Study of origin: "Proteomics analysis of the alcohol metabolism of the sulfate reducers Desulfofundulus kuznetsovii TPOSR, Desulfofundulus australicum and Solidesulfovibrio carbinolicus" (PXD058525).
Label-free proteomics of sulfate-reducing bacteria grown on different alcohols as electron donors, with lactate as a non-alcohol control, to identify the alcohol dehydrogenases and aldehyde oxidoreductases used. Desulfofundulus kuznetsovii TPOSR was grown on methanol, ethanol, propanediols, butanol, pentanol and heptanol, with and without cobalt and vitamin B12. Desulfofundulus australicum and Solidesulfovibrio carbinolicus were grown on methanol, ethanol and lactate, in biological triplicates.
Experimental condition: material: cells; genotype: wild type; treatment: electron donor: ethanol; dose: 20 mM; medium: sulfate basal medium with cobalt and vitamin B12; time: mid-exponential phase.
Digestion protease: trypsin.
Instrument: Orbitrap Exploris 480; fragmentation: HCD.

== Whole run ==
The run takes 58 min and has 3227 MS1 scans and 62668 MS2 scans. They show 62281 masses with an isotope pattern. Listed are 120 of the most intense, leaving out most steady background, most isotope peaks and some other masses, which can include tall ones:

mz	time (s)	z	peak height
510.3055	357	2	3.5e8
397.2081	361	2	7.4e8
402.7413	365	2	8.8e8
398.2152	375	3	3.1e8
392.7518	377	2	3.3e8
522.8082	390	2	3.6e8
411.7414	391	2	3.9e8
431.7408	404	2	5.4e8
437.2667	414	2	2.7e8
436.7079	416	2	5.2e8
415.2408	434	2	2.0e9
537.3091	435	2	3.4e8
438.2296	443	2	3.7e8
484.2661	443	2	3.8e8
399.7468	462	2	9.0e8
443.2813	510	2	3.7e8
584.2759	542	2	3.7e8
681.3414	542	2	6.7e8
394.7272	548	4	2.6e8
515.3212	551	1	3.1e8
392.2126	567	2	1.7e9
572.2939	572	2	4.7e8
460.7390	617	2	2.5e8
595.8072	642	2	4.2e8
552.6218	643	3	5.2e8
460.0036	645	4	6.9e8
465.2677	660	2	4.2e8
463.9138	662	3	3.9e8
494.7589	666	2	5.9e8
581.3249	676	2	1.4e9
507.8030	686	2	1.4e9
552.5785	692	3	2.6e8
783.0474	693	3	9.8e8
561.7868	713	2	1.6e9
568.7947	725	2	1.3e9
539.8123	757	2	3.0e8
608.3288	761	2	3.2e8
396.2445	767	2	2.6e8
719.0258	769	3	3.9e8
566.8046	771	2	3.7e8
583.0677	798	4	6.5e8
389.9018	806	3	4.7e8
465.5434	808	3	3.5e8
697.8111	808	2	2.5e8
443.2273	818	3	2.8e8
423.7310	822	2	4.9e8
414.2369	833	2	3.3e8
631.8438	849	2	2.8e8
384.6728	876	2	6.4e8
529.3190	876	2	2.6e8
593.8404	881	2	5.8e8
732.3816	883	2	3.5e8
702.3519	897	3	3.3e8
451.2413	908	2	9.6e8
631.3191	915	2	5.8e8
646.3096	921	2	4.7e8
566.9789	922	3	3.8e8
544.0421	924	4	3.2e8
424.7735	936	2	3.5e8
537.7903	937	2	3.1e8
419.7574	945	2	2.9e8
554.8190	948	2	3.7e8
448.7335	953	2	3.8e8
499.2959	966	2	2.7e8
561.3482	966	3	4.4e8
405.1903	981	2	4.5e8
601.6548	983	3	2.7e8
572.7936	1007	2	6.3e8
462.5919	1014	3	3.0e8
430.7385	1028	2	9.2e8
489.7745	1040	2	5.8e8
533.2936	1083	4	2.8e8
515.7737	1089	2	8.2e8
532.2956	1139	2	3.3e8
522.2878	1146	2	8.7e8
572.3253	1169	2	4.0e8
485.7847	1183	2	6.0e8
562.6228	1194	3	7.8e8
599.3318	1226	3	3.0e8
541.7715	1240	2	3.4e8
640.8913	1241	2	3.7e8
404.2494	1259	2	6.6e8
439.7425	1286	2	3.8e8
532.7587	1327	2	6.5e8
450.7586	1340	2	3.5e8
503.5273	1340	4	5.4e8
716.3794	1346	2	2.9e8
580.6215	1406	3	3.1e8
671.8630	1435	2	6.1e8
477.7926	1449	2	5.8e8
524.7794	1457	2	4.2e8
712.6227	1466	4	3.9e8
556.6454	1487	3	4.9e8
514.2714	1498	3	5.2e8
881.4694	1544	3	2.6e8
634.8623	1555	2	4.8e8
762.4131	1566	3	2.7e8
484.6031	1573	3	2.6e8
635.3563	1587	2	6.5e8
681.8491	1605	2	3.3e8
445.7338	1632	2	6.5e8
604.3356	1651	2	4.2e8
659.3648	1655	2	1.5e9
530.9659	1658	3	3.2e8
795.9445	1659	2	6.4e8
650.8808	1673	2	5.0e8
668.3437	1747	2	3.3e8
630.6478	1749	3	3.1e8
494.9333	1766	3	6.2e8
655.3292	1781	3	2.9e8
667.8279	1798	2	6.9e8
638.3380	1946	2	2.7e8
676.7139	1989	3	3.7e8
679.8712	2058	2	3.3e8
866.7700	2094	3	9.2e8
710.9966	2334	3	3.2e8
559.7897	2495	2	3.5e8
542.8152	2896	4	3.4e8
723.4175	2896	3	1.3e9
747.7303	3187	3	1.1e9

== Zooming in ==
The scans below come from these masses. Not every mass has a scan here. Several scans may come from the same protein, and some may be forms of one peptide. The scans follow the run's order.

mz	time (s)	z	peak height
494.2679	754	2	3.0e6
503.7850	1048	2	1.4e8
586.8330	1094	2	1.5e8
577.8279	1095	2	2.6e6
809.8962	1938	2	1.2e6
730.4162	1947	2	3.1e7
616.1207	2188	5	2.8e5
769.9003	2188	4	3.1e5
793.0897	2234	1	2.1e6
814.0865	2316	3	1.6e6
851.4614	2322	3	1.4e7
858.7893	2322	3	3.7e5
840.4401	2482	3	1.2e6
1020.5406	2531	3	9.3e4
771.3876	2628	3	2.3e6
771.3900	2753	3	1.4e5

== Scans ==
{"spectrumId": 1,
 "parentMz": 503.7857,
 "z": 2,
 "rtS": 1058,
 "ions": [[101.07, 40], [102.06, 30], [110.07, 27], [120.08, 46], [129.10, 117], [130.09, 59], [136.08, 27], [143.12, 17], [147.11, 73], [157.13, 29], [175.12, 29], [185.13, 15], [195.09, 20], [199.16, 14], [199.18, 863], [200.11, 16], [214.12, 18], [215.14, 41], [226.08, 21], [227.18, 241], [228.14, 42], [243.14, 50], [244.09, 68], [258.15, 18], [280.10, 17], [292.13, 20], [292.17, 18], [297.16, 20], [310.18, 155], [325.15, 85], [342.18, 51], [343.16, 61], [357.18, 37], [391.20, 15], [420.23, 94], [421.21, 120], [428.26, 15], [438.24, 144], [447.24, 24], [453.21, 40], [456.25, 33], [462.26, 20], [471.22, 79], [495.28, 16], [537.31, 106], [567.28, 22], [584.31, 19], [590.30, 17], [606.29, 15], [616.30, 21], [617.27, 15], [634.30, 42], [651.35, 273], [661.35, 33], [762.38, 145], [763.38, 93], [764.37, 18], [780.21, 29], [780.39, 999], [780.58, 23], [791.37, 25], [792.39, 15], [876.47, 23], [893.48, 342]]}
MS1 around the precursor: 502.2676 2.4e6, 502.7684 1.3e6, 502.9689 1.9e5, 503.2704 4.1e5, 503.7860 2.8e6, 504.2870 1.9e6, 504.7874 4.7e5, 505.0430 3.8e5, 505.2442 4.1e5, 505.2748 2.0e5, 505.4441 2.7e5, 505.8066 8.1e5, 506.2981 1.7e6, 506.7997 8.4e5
Hits:
1) LLENVQYK, probability 99%
From: Alkyl hydroperoxide reductase C (C3Y92_16600, A0A4P6HPY9, Solidesulfovibrio carbinolicus)
Fragment assignments: 780.39 is y6 | 199.18 is a2 | 893.48 is y7 | 651.35 is y5 | 227.18 is b2 | 310.18 is y2 | 762.38 is y6-H2O | 438.24 is y3 | 421.21 is y3-NH3 | 129.10 is y1-H2O | 537.31 is y4 | 420.23 is y3-H2O | 325.15 is int. ENV-H2O | 471.22 is int. ENVQ | 147.11 is y1 | 244.09 is int. EN | 343.16 is int. ENV | 130.09 is y1-NH3 | 342.18 is int. NVQ | 243.14 is int. LE | 228.14 is int. VQ | 215.14 is int. LE-CO | 101.07 is Q immonium | 357.18 is int. LEN | 456.25 is int. LENV | 102.06 is E immonium | 136.08 is Y immonium | 447.24 is y7^2 | 226.08 is int. EN-H2O | 292.13 is int. QY | 214.12 is int. NV | 292.17 is y2-H2O | 495.28 is p-NH3^2 | 391.20 is int. VQY

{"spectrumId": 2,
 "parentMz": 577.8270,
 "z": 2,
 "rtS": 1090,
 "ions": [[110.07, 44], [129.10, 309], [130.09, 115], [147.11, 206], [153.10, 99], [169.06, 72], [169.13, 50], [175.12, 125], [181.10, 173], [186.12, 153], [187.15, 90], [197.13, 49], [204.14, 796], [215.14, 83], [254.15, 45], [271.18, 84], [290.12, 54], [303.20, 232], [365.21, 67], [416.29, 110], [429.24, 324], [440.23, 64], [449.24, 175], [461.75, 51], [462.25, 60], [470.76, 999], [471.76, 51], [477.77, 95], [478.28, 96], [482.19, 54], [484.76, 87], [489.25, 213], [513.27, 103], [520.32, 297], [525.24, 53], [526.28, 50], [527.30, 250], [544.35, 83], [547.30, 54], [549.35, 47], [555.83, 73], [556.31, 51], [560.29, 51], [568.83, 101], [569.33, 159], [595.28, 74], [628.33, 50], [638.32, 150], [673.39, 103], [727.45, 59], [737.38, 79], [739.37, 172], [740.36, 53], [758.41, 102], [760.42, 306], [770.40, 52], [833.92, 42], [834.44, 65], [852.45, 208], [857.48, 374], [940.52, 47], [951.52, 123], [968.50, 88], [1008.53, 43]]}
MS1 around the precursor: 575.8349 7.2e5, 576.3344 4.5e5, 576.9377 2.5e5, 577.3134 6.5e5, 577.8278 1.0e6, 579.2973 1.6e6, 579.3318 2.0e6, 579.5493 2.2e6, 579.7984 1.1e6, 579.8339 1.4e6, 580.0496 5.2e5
Hits:
1) TLT[Dehydrated]PSEQLVGK, probability 90%
From: Alkyl hydroperoxide reductase C (C3Y92_16600, A0A4P6HPY9, Solidesulfovibrio carbinolicus)
Fragment assignments: 470.76 is y9^2 | 204.14 is y2 | 857.48 is y8 | 429.24 is y8^2 | 129.10 is y1-H2O | 760.42 is y7 | 527.30 is y10^2 | 303.20 is y3 | 852.45 is b8 | 147.11 is y1 | 181.10 is int. T[Dehydrated]P | 739.37 is b7 | 186.12 is y2-H2O | 951.52 is b9 | 130.09 is y1-NH3 | 416.29 is y4 | 673.39 is y6 | 568.83 is p-H2O^2 | 153.10 is int. T[Dehydrated]P-CO | 187.15 is a2 | 215.14 is b2 | 544.35 is y5 | 834.44 is b8-H2O | 462.25 is y9-NH3^2 | 461.75 is y9-H2O^2 | 197.13 is b2-H2O | 940.52 is y9 | 1008.53 is b10

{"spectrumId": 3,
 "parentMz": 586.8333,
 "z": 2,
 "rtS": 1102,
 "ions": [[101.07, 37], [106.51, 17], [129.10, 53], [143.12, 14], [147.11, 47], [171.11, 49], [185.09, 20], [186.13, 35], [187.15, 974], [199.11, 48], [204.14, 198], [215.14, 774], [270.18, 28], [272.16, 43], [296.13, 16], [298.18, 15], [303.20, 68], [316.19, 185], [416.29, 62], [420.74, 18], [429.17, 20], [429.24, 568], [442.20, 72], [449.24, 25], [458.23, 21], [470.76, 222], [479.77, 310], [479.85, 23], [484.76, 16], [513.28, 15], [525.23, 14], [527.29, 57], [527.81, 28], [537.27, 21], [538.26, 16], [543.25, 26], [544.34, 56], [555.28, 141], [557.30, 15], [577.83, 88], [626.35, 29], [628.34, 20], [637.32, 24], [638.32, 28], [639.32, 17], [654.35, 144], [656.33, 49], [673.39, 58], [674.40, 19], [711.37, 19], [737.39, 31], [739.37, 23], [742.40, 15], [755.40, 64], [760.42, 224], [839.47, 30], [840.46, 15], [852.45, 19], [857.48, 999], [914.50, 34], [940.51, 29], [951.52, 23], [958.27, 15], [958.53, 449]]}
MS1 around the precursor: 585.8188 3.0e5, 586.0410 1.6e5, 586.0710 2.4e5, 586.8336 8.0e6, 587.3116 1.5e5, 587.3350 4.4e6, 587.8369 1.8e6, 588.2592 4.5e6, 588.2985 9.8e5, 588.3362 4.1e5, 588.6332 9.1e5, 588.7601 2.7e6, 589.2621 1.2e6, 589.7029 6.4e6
Against scan 2, the neutral mass is about 18.01 Da heavier. Shared peaks include that scan's y2, y3, y4, y5, y6, y7, y8 and y8^2. Shifted by that mass, divided by the ion's charge: scan 2's y9 to 958.53, y9^2 to 479.77.
Hits:
1) TLTPSEQLVGK, probability 99%
From: Alkyl hydroperoxide reductase C (C3Y92_16600, A0A4P6HPY9, Solidesulfovibrio carbinolicus)
Fragment assignments: 857.48 is y8 | 187.15 is a2 | 215.14 is b2 | 429.24 is y8^2 | 958.53 is y9 | 479.77 is y9^2 | 760.42 is y7 | 470.76 is y9-H2O^2 | 204.14 is y2 | 316.19 is b3 | 654.35 is int. PSEQLV | 555.28 is int. PSEQL | 577.83 is p-H2O^2 | 442.20 is int. PSEQ | 303.20 is y3 | 416.29 is y4 | 673.39 is y6 | 544.34 is y5 | 129.10 is y1-H2O | 171.11 is int. TP-CO | 199.11 is int. TP | 147.11 is y1 | 101.07 is Q immonium | 186.13 is y2-H2O | 839.47 is y8-H2O | 940.51 is y9-H2O | 270.18 is int. LVG | 951.52 is b9-H2O | 739.37 is b7-H2O | 458.23 is int. SEQL | 185.09 is int. PS | 852.45 is b8-H2O | 840.46 is y8-NH3 | 298.18 is b3-H2O

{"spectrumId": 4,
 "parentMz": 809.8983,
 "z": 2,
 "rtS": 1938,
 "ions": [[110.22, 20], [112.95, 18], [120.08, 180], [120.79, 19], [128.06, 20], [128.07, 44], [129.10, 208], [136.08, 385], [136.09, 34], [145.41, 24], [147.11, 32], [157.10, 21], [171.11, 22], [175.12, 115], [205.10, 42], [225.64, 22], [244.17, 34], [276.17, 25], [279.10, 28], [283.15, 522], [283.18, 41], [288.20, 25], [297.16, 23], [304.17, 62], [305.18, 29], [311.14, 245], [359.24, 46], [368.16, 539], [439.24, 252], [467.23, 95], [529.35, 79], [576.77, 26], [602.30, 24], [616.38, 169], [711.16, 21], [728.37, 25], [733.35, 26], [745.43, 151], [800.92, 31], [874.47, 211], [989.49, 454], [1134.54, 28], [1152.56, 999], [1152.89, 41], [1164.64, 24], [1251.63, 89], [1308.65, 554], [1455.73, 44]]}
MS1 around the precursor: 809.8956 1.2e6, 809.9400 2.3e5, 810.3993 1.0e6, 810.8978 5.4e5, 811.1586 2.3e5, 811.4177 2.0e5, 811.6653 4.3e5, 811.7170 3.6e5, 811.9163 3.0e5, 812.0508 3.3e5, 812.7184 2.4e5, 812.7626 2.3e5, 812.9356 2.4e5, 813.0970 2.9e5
Hits:
1) YFGVYDEESGLALR, probability 99%
From: Alkyl hydroperoxide reductase C (C3Y92_16600, A0A4P6HPY9, Solidesulfovibrio carbinolicus)
Fragment assignments: 1152.56 is y10 | 1308.65 is y12 | 368.16 is b3 | 283.15 is a2 | 989.49 is y9 | 136.08 is Y immonium | 439.24 is a4 | 311.14 is b2 | 874.47 is y8 | 129.10 is int. GV-CO | 120.08 is F immonium | 616.38 is y6 | 745.43 is y7 | 175.12 is y1 | 467.23 is b4 | 1251.63 is y11 | 529.35 is y5 | 304.17 is int. FGV | 359.24 is y3 | 1455.73 is y13 | 205.10 is int. FG | 279.10 is int. YD | 1134.54 is y10-H2O | 576.77 is y10^2 | 288.20 is y2 | 728.37 is y13^2 | 171.11 is int. GL | 157.10 is int. GV

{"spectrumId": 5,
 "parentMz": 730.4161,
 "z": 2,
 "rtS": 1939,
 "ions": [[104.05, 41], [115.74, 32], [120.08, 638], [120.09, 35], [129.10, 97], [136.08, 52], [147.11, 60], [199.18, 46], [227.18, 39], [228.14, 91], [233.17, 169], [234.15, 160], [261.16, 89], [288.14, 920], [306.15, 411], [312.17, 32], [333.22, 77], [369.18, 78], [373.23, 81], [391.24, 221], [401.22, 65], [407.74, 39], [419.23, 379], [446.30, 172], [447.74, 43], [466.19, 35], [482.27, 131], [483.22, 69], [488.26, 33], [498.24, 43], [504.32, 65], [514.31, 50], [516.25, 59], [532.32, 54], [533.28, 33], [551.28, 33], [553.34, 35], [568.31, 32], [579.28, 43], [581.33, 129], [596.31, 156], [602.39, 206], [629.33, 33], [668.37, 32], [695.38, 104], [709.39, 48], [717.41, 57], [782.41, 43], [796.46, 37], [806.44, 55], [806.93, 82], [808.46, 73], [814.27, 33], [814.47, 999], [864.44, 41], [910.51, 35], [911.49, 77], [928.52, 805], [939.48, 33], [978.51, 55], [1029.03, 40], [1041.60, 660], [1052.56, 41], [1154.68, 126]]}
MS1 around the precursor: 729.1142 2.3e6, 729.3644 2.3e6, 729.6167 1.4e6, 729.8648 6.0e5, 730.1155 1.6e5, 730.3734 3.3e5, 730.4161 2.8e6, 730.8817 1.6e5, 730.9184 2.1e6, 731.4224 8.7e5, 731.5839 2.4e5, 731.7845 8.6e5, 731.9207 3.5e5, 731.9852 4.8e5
Hits:
1) GTFIINPDGVLVSK, probability 99%
From: Alkyl hydroperoxide reductase C (C3Y92_16600, A0A4P6HPY9, Solidesulfovibrio carbinolicus)
Fragment assignments: 814.47 is y8 | 288.14 is b3-H2O | 928.52 is y9 | 1041.60 is y10 | 120.08 is F immonium | 306.15 is b3 | 419.23 is b4 | 391.24 is a4 | 602.39 is y6 | 446.30 is y4 | 233.17 is int. FI-CO | 234.15 is y2 | 482.27 is int. PDGVL | 581.33 is int. PDGVLV | 1154.68 is y11 | 129.10 is y1-H2O | 228.14 is int. IN | 261.16 is int. FI | 369.18 is int. PDGV | 333.22 is y3 | 911.49 is y9-NH3 | 401.22 is b4-H2O | 504.32 is a5 | 147.11 is y1 | 717.41 is y7 | 532.32 is b5 | 514.31 is b5-H2O | 199.18 is int. II-CO | 227.18 is int. II | 407.74 is y8^2 | 796.46 is y8-H2O | 910.51 is y9-H2O | 629.33 is b6-NH3

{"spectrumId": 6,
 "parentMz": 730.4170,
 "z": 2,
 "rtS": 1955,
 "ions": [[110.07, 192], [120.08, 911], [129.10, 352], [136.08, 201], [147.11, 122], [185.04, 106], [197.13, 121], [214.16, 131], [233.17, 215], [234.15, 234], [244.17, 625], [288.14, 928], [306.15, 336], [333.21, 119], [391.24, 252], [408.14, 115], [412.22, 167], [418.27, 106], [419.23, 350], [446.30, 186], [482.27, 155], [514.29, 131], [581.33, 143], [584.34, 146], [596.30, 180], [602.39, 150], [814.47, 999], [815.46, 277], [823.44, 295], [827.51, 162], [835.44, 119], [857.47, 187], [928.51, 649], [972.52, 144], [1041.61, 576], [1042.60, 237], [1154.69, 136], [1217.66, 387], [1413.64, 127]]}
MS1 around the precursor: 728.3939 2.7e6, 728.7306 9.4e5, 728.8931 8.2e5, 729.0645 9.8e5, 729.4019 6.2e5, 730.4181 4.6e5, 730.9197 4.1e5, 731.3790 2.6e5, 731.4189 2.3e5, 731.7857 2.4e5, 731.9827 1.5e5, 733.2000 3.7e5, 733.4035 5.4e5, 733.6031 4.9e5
The same precursor as scan 5 and at about the same time. The peaks in common include that scan's y2, y3, y4, y6, y8, y9, y10 and y11.
Hits:
1) GTFIINPDGVLVSK, probability 99%
From: Alkyl hydroperoxide reductase C (C3Y92_16600, A0A4P6HPY9, Solidesulfovibrio carbinolicus)
Fragment assignments: 814.47 is y8 | 288.14 is b3-H2O | 120.08 is F immonium | 928.51 is y9 | 1041.61 is y10 | 129.10 is y1-H2O | 419.23 is b4 | 306.15 is b3 | 391.24 is a4 | 234.15 is y2 | 446.30 is y4 | 482.27 is int. PDGVL | 602.39 is y6 | 1154.69 is y11 | 147.11 is y1 | 333.21 is y3

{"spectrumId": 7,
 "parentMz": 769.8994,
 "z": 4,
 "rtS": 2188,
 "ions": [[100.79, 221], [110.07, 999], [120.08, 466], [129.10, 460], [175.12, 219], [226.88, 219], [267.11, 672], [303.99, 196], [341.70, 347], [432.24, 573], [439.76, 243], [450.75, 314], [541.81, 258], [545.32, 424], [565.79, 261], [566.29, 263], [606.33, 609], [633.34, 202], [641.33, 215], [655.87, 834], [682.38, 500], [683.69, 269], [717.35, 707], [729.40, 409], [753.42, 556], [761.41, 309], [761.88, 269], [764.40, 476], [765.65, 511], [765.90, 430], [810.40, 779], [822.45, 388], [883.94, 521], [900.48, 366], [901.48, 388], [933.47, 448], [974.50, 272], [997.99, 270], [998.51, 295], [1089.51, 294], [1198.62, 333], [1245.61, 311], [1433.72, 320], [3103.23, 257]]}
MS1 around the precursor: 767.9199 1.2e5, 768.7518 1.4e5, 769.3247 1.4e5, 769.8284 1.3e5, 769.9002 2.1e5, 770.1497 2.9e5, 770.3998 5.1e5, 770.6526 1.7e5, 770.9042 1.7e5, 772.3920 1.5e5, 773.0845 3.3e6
Hits:
1) HEELKKLGFEVFSVSTDTEFAHLAWR, probability 99%
From: Alkyl hydroperoxide reductase C (C3Y92_16600, A0A4P6HPY9, Solidesulfovibrio carbinolicus)
Fragment assignments: 110.07 is H immonium | 655.87 is b11^2 | 810.40 is y14^2 | 717.35 is y12^2 | 267.11 is b2 | 606.33 is b10^2 | 432.24 is y3 | 753.42 is y6 | 883.94 is y15^2 | 765.65 is p-NH3^4 | 682.38 is y5 | 764.40 is b13-NH3^2 | 120.08 is F immonium | 933.47 is y16^2 | 765.90 is p-NH3^4 13C | 545.32 is y4 | 729.40 is b12^2 | 822.45 is b14^2 | 901.48 is y7 13C | 900.48 is y7 | 341.70 is y5^2 | 450.75 is y7^2 | 1245.61 is y10 | 997.99 is y17^2 | 566.29 is y9^2 13C | 565.79 is y9^2 | 541.81 is b9^2 | 439.76 is b7^2 | 175.12 is y1

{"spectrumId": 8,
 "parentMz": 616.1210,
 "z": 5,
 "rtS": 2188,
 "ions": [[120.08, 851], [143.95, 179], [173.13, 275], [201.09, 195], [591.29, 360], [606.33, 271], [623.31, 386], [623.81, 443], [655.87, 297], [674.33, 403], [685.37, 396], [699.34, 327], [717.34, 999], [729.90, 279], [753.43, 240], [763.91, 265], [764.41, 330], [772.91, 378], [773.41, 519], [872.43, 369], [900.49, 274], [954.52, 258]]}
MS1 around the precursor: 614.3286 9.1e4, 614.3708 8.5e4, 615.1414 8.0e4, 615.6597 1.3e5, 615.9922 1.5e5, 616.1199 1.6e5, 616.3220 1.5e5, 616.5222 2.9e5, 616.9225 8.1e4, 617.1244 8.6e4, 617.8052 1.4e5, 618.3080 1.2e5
Same neutral mass as scan 7, in a different charge state and at about the same time. Recurring here: scan 7's b10^2, b11^2, y6, y7 and y12^2.
Hits:
1) HEELKKLGFEVFSVSTDTEFAHLAWR, probability 60%
From: Alkyl hydroperoxide reductase C (C3Y92_16600, A0A4P6HPY9, Solidesulfovibrio carbinolicus), if the peptide is right
Fragment assignments: 717.34 is y12^2 | 120.08 is F immonium | 773.41 is b13^2 13C | 623.81 is y10^2 13C | 623.31 is y10^2 | 772.91 is b13^2 | 764.41 is b13-NH3^2 | 655.87 is b11^2 | 900.49 is y7 | 606.33 is b10^2 | 763.91 is b13-H2O^2 | 753.43 is y6

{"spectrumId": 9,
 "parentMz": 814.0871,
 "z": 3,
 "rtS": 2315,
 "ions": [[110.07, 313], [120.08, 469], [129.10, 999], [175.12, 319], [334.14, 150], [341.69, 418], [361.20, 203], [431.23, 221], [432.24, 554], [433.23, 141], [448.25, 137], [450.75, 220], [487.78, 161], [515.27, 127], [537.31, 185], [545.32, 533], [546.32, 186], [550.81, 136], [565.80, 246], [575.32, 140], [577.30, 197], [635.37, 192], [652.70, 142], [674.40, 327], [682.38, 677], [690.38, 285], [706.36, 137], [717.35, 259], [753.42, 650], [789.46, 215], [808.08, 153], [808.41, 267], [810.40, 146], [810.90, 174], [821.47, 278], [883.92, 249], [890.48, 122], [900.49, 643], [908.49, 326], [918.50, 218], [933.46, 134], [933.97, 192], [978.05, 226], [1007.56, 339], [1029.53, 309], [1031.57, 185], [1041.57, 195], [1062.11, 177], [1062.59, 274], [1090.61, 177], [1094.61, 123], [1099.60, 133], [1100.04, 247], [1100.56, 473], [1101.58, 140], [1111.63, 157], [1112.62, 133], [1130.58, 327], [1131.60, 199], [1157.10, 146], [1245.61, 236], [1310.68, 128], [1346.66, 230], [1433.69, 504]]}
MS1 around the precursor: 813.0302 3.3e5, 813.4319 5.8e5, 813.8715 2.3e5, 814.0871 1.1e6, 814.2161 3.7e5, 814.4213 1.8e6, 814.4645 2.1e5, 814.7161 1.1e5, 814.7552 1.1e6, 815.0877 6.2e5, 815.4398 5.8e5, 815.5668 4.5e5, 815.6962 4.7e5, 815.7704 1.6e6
Compared with scan 7, this peptide measures about 636.33 Da lighter. Shared peaks include that scan's y7, y7^2, y9^2, y10, y12^2, y14^2, y15^2 and y16^2.
Hits:
1) KLGFEVFSVSTDTEFAHLAWR, probability 99%
From: Alkyl hydroperoxide reductase C (C3Y92_16600, A0A4P6HPY9, Solidesulfovibrio carbinolicus)
Fragment assignments: 682.38 is y5 | 753.42 is y6 | 900.49 is y7 | 432.24 is y3 | 545.32 is y4 | 1433.69 is y12 | 120.08 is F immonium | 341.69 is y5^2 | 1007.56 is b9 | 674.40 is b6 | 1130.58 is y9 | 908.49 is b8 | 175.12 is y1 | 110.07 is H immonium | 1029.53 is y8 | 821.47 is b7 | 808.41 is p-NH3^3 | 717.35 is y12^2 | 883.92 is y15^2 | 1100.04 is y19^2 | 565.80 is y9^2 | 1245.61 is y10 | 1346.66 is y11 | 450.75 is y7^2 | 361.20 is y2 | 810.90 is y14^2 13C | 808.08 is p-H2O^3 | 334.14 is int. GFE | 810.40 is y14^2 | 575.32 is b5 | 706.36 is b13^2 | 933.46 is y16^2 | 1310.68 is b12 | 515.27 is y8^2 | 1094.61 is b10 | 890.48 is b8-H2O
Looks chimeric with: VLREHPEIVVEAIRQQGPAVLEVIETTAR, charge 4, m/z 813.96; its peaks: 448.25 is y4 | 577.30 is y5 | 635.37 is b5 | 690.38 is y6 | 918.50 is y8

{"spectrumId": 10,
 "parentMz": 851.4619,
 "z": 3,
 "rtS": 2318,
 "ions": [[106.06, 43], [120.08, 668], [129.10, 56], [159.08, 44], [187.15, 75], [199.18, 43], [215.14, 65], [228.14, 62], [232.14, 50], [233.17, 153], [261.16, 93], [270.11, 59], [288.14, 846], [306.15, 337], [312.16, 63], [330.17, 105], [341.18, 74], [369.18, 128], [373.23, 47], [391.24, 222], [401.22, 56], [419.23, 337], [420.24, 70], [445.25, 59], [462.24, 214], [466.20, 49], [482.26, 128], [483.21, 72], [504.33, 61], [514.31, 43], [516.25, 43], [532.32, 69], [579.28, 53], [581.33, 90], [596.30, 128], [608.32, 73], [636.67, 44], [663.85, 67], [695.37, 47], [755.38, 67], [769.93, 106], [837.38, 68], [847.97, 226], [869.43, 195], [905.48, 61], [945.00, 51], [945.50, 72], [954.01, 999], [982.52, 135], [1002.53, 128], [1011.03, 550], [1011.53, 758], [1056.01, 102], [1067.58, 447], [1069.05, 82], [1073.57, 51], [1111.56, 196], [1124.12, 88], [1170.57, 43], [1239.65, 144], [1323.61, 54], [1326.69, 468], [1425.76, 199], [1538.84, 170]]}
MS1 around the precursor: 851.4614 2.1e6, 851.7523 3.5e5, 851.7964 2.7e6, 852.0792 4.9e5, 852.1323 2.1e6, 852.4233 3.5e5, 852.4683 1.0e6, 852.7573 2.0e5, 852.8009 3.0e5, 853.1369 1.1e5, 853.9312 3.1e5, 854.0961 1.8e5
Compared with scan 6, the neutral mass is about 1092.54 Da heavier. Shared peaks include that scan's b3 and b4. Shifted by that mass: scan 6's y1 to 1239.65 (y10 here), y2 to 1326.69 (y11 here), y3 to 1425.76 (y12 here), y4 to 1538.84 (y13 here).
Hits:
1) GTFIINPDGVLVSKEINFYNVGR, probability 99%
From: Alkyl hydroperoxide reductase C (C3Y92_16600, A0A4P6HPY9, Solidesulfovibrio carbinolicus)
Fragment assignments: 954.01 is y17^2 | 288.14 is b3-H2O | 1011.53 is y18^2 13C | 120.08 is F immonium | 1011.03 is y18^2 | 1326.69 is y11 | 1067.58 is y19^2 | 306.15 is b3 | 419.23 is b4 | 847.97 is y15^2 | 391.24 is a4 | 1425.76 is y12 | 1111.56 is y9 | 869.43 is y7 | 1538.84 is y13 | 233.17 is int. FI-CO | 1239.65 is y10 | 982.52 is y8 | 482.26 is int. PDGVL | 369.18 is int. PDGV | 1002.53 is y18-NH3^2 | 769.93 is y13^2 | 261.16 is int. FI | 581.33 is int. PDGVLV | 1124.12 is y20^2 | 608.32 is y5 | 945.50 is y17-NH3^2 | 532.32 is b5 | 663.85 is y11^2 | 755.38 is y6 | 228.14 is int. IN | 905.48 is y16^2 | 270.11 is int. PDG | 445.25 is y4 | 401.22 is b4-H2O | 945.00 is y17-H2O^2 | 232.14 is y2 | 159.08 is b2 | 514.31 is b5-H2O

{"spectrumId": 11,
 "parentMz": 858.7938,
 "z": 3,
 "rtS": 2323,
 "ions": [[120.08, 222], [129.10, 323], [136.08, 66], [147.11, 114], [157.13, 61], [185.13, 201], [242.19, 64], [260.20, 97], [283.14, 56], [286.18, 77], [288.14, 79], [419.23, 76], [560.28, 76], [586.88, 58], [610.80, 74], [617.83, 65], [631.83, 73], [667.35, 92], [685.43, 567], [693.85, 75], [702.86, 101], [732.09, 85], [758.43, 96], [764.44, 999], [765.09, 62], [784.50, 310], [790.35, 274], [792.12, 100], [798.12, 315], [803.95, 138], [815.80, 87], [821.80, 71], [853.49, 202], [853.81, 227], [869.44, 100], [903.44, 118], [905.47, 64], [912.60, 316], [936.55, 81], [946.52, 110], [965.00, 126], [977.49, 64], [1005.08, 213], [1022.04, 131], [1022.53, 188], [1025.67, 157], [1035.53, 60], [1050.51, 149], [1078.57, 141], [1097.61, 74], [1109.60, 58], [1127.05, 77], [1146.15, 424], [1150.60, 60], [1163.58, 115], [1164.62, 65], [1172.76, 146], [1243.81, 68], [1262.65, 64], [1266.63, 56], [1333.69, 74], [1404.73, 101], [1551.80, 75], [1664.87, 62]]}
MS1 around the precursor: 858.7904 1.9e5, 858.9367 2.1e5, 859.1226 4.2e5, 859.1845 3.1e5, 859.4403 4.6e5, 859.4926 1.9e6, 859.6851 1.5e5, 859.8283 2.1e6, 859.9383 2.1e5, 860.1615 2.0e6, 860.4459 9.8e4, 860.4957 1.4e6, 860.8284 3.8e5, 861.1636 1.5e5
Hits:
1) GTFIINPDGVLVSKEINFYNVGR + a sodium ion in place of a proton (+21.982 Da) (site open), probability 35%
2) EEVLGRHVQDVIENTRMHAVLK via the M+1 peak, probability 10%
The fragments do not clearly separate these candidates.
From: Alkyl hydroperoxide reductase C (C3Y92_16600, A0A4P6HPY9, Solidesulfovibrio carbinolicus), if the peptide is right
Fragment assignments (best match): 120.08 is F immonium | 1078.57 is y19^2 | 965.00 is y17^2 | 1163.58 is b21-NH3^2 | 869.44 is y7 | 288.14 is b3-H2O | 419.23 is b4 | 136.08 is Y immonium

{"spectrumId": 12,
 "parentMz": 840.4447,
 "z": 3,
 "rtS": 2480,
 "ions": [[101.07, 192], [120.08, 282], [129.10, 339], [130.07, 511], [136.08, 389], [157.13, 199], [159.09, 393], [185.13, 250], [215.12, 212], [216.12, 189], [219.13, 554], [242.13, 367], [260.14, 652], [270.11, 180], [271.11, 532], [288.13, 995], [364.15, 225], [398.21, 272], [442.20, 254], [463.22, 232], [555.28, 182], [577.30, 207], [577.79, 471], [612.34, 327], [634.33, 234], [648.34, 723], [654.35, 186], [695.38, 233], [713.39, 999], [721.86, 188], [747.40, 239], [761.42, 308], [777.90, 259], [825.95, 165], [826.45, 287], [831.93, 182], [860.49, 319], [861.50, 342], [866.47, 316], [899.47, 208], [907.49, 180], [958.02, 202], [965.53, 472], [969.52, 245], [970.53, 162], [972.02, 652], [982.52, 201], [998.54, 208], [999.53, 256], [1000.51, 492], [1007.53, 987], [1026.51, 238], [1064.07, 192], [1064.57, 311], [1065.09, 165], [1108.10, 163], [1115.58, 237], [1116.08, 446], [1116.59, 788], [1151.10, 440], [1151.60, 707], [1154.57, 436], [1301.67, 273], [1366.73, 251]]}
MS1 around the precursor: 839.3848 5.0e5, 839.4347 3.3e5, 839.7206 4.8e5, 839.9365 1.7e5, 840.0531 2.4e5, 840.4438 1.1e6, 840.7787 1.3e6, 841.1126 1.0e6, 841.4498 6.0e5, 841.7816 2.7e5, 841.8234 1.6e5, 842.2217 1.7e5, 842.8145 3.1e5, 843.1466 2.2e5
Hits:
1) WTPGDKTLTPSEQLVGKVYEALS, probability 90%
From: Alkyl hydroperoxide reductase C (C3Y92_16600, A0A4P6HPY9, Solidesulfovibrio carbinolicus)
Fragment assignments: 288.13 is b2 | 1116.59 is y21^2 | 1151.60 is b21^2 13C | 260.14 is a2 | 219.13 is y2 | 1000.51 is b9 | 965.53 is y9 | 1116.08 is b20^2 13C | 1151.10 is b21^2 | 159.09 is W immonium | 136.08 is Y immonium | 612.34 is int. PGDKTL | 866.47 is y8 | 398.21 is int. PGDK | 777.90 is b14^2 | 442.20 is int. PSEQ | 969.52 is b18^2 | 1115.58 is b20^2 | 463.22 is int. VYEA | 364.15 is int. YEA | 899.47 is b8 | 982.52 is b9-H2O | 101.07 is Q immonium | 654.35 is int. PSEQLV | 555.28 is int. PSEQL | 270.11 is int. PGD

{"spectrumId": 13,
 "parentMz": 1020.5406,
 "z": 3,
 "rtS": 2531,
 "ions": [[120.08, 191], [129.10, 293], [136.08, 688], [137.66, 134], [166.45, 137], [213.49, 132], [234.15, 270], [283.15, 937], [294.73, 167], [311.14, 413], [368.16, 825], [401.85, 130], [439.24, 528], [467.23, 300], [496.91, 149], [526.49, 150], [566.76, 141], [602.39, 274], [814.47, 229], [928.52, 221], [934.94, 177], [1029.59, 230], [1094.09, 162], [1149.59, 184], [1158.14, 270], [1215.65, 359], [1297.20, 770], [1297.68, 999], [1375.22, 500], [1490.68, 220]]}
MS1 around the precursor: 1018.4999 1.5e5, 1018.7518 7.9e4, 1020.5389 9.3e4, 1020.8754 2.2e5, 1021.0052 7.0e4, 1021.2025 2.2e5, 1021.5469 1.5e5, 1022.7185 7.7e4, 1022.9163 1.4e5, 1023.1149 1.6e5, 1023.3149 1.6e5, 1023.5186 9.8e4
Relative to scan 4, this peptide measures about 1440.82 Da heavier. The peaks in common include scan 4's b2, b3 and b4. Shifted by that mass, divided by the ion's charge: that scan's y10^2 to 1297.20 (y24^2 here).
Hits:
1) YFGVYDEESGLALRGTFIINPDGVLVSK, probability 90%
From: Alkyl hydroperoxide reductase C (C3Y92_16600, A0A4P6HPY9, Solidesulfovibrio carbinolicus)
Fragment assignments: 283.15 is a2 | 368.16 is b3 | 1297.20 is y24^2 | 136.08 is Y immonium | 439.24 is a4 | 1375.22 is y26^2 | 311.14 is b2 | 1215.65 is y23^2 | 467.23 is b4 | 129.10 is y1-H2O | 602.39 is y6 | 1158.14 is y22^2 | 234.15 is y2 | 814.47 is y8 | 928.52 is y9 | 120.08 is F immonium

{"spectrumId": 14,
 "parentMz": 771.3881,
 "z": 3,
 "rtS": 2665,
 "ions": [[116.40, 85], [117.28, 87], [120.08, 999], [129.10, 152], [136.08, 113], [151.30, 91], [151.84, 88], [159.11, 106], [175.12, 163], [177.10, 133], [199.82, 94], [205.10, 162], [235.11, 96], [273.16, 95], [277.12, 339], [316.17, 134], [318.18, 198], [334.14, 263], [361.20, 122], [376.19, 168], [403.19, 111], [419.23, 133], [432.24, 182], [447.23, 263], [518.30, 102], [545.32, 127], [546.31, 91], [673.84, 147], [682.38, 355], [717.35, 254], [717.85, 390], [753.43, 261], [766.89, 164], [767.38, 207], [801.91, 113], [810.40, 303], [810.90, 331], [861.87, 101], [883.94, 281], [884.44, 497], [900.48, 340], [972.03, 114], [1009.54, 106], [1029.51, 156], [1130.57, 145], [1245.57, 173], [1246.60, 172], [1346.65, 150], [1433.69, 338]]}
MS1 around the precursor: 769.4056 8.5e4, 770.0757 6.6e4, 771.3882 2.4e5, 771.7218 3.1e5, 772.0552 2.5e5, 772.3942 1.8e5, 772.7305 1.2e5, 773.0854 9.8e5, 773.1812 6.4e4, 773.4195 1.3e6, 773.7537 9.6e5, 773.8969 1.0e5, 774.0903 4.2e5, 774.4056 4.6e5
Relative to scan 9, the neutral mass is about 128.10 Da lighter. The peaks in common include scan 9's y7, y8, y9, y11, y12, y12^2, y14^2 and y15^2. Shifted by that mass: scan 9's b5 to 447.23 (b4 here).
Hits:
1) LGFEVFSVSTDTEFAHLAWR, probability 99%
From: Alkyl hydroperoxide reductase C (C3Y92_16600, A0A4P6HPY9, Solidesulfovibrio carbinolicus)
Fragment assignments: 120.08 is F immonium | 884.44 is b16^2 | 682.38 is y5 | 900.48 is y7 | 277.12 is int. FE | 1433.69 is y12 | 810.90 is y14^2 13C | 810.40 is y14^2 | 883.94 is y15^2 | 334.14 is int. GFE | 447.23 is b4 | 753.43 is y6 | 717.35 is y12^2 | 318.18 is b3 | 432.24 is y3 | 376.19 is int. FEV | 766.89 is y13^2 | 175.12 is y1 | 205.10 is int. GF | 1029.51 is y8 | 1346.65 is y11 | 673.84 is y11^2 | 1130.57 is y9 | 419.23 is a4 | 177.10 is int. GF-CO | 545.32 is y4 | 361.20 is y2 | 235.11 is int. FS | 273.16 is y4^2

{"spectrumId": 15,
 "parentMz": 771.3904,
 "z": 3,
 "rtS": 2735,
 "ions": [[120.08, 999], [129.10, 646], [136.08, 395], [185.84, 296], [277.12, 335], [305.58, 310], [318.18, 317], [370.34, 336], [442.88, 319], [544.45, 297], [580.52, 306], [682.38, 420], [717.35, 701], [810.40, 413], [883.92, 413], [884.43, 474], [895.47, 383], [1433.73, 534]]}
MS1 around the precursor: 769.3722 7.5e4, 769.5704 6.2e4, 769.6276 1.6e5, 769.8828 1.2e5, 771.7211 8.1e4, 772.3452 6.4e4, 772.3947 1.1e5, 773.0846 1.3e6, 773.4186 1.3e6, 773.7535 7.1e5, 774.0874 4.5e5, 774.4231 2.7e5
Same precursor as scan 14. Shared peaks include scan 14's b3, b16^2, y5, y12^2, y14^2 and y15^2.
Hits:
1) LGFEVFSVSTDTEFAHLAWR, probability 90%
From: Alkyl hydroperoxide reductase C (C3Y92_16600, A0A4P6HPY9, Solidesulfovibrio carbinolicus)
Fragment assignments: 120.08 is F immonium | 717.35 is y12^2 | 884.43 is b16^2 | 682.38 is y5 | 883.92 is y15^2 | 810.40 is y14^2 | 277.12 is int. FE | 318.18 is b3

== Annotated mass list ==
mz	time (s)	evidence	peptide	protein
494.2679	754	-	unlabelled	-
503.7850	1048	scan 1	LLENVQYK	Alkyl hydroperoxide reductase C (A0A4P6HPY9)
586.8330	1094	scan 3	TLTPSEQLVGK	Alkyl hydroperoxide reductase C (A0A4P6HPY9)
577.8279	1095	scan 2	TLT[Dehydrated]PSEQLVGK	Alkyl hydroperoxide reductase C (A0A4P6HPY9)
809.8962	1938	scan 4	YFGVYDEESGLALR	Alkyl hydroperoxide reductase C (A0A4P6HPY9)
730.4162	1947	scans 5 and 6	GTFIINPDGVLVSK	Alkyl hydroperoxide reductase C (A0A4P6HPY9)
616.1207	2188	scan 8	HEELKKLGFEVFSVSTDTEFAHLAWR (uncertain)	Alkyl hydroperoxide reductase C (A0A4P6HPY9), if the peptide is right
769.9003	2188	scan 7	HEELKKLGFEVFSVSTDTEFAHLAWR	Alkyl hydroperoxide reductase C (A0A4P6HPY9)
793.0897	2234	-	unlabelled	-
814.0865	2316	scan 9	KLGFEVFSVSTDTEFAHLAWR	Alkyl hydroperoxide reductase C (A0A4P6HPY9)
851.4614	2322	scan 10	GTFIINPDGVLVSKEINFYNVGR	Alkyl hydroperoxide reductase C (A0A4P6HPY9)
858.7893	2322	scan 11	GTFIINPDGVLVSKEINFYNVGR + a sodium ion in place of a proton (+21.982 Da) (site open) (only a guess)	Alkyl hydroperoxide reductase C (A0A4P6HPY9), if the peptide is right
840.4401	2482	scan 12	WTPGDKTLTPSEQLVGKVYEALS	Alkyl hydroperoxide reductase C (A0A4P6HPY9)
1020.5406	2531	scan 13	YFGVYDEESGLALRGTFIINPDGVLVSK	Alkyl hydroperoxide reductase C (A0A4P6HPY9)
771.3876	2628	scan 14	LGFEVFSVSTDTEFAHLAWR	Alkyl hydroperoxide reductase C (A0A4P6HPY9)
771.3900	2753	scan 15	LGFEVFSVSTDTEFAHLAWR	Alkyl hydroperoxide reductase C (A0A4P6HPY9)

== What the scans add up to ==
- Scans 1, 2, 3, 4, 5, 6, 7, 9, 10, 12, 13, 14 and 15: 10 peptides of Alkyl hydroperoxide reductase C (C3Y92_16600, A0A4P6HPY9, Solidesulfovibrio carbinolicus). These scans cover residues 79-104, 109-116, 128-164 and 191-213 of its 213 residues. Scans 8 and 11 may belong here too.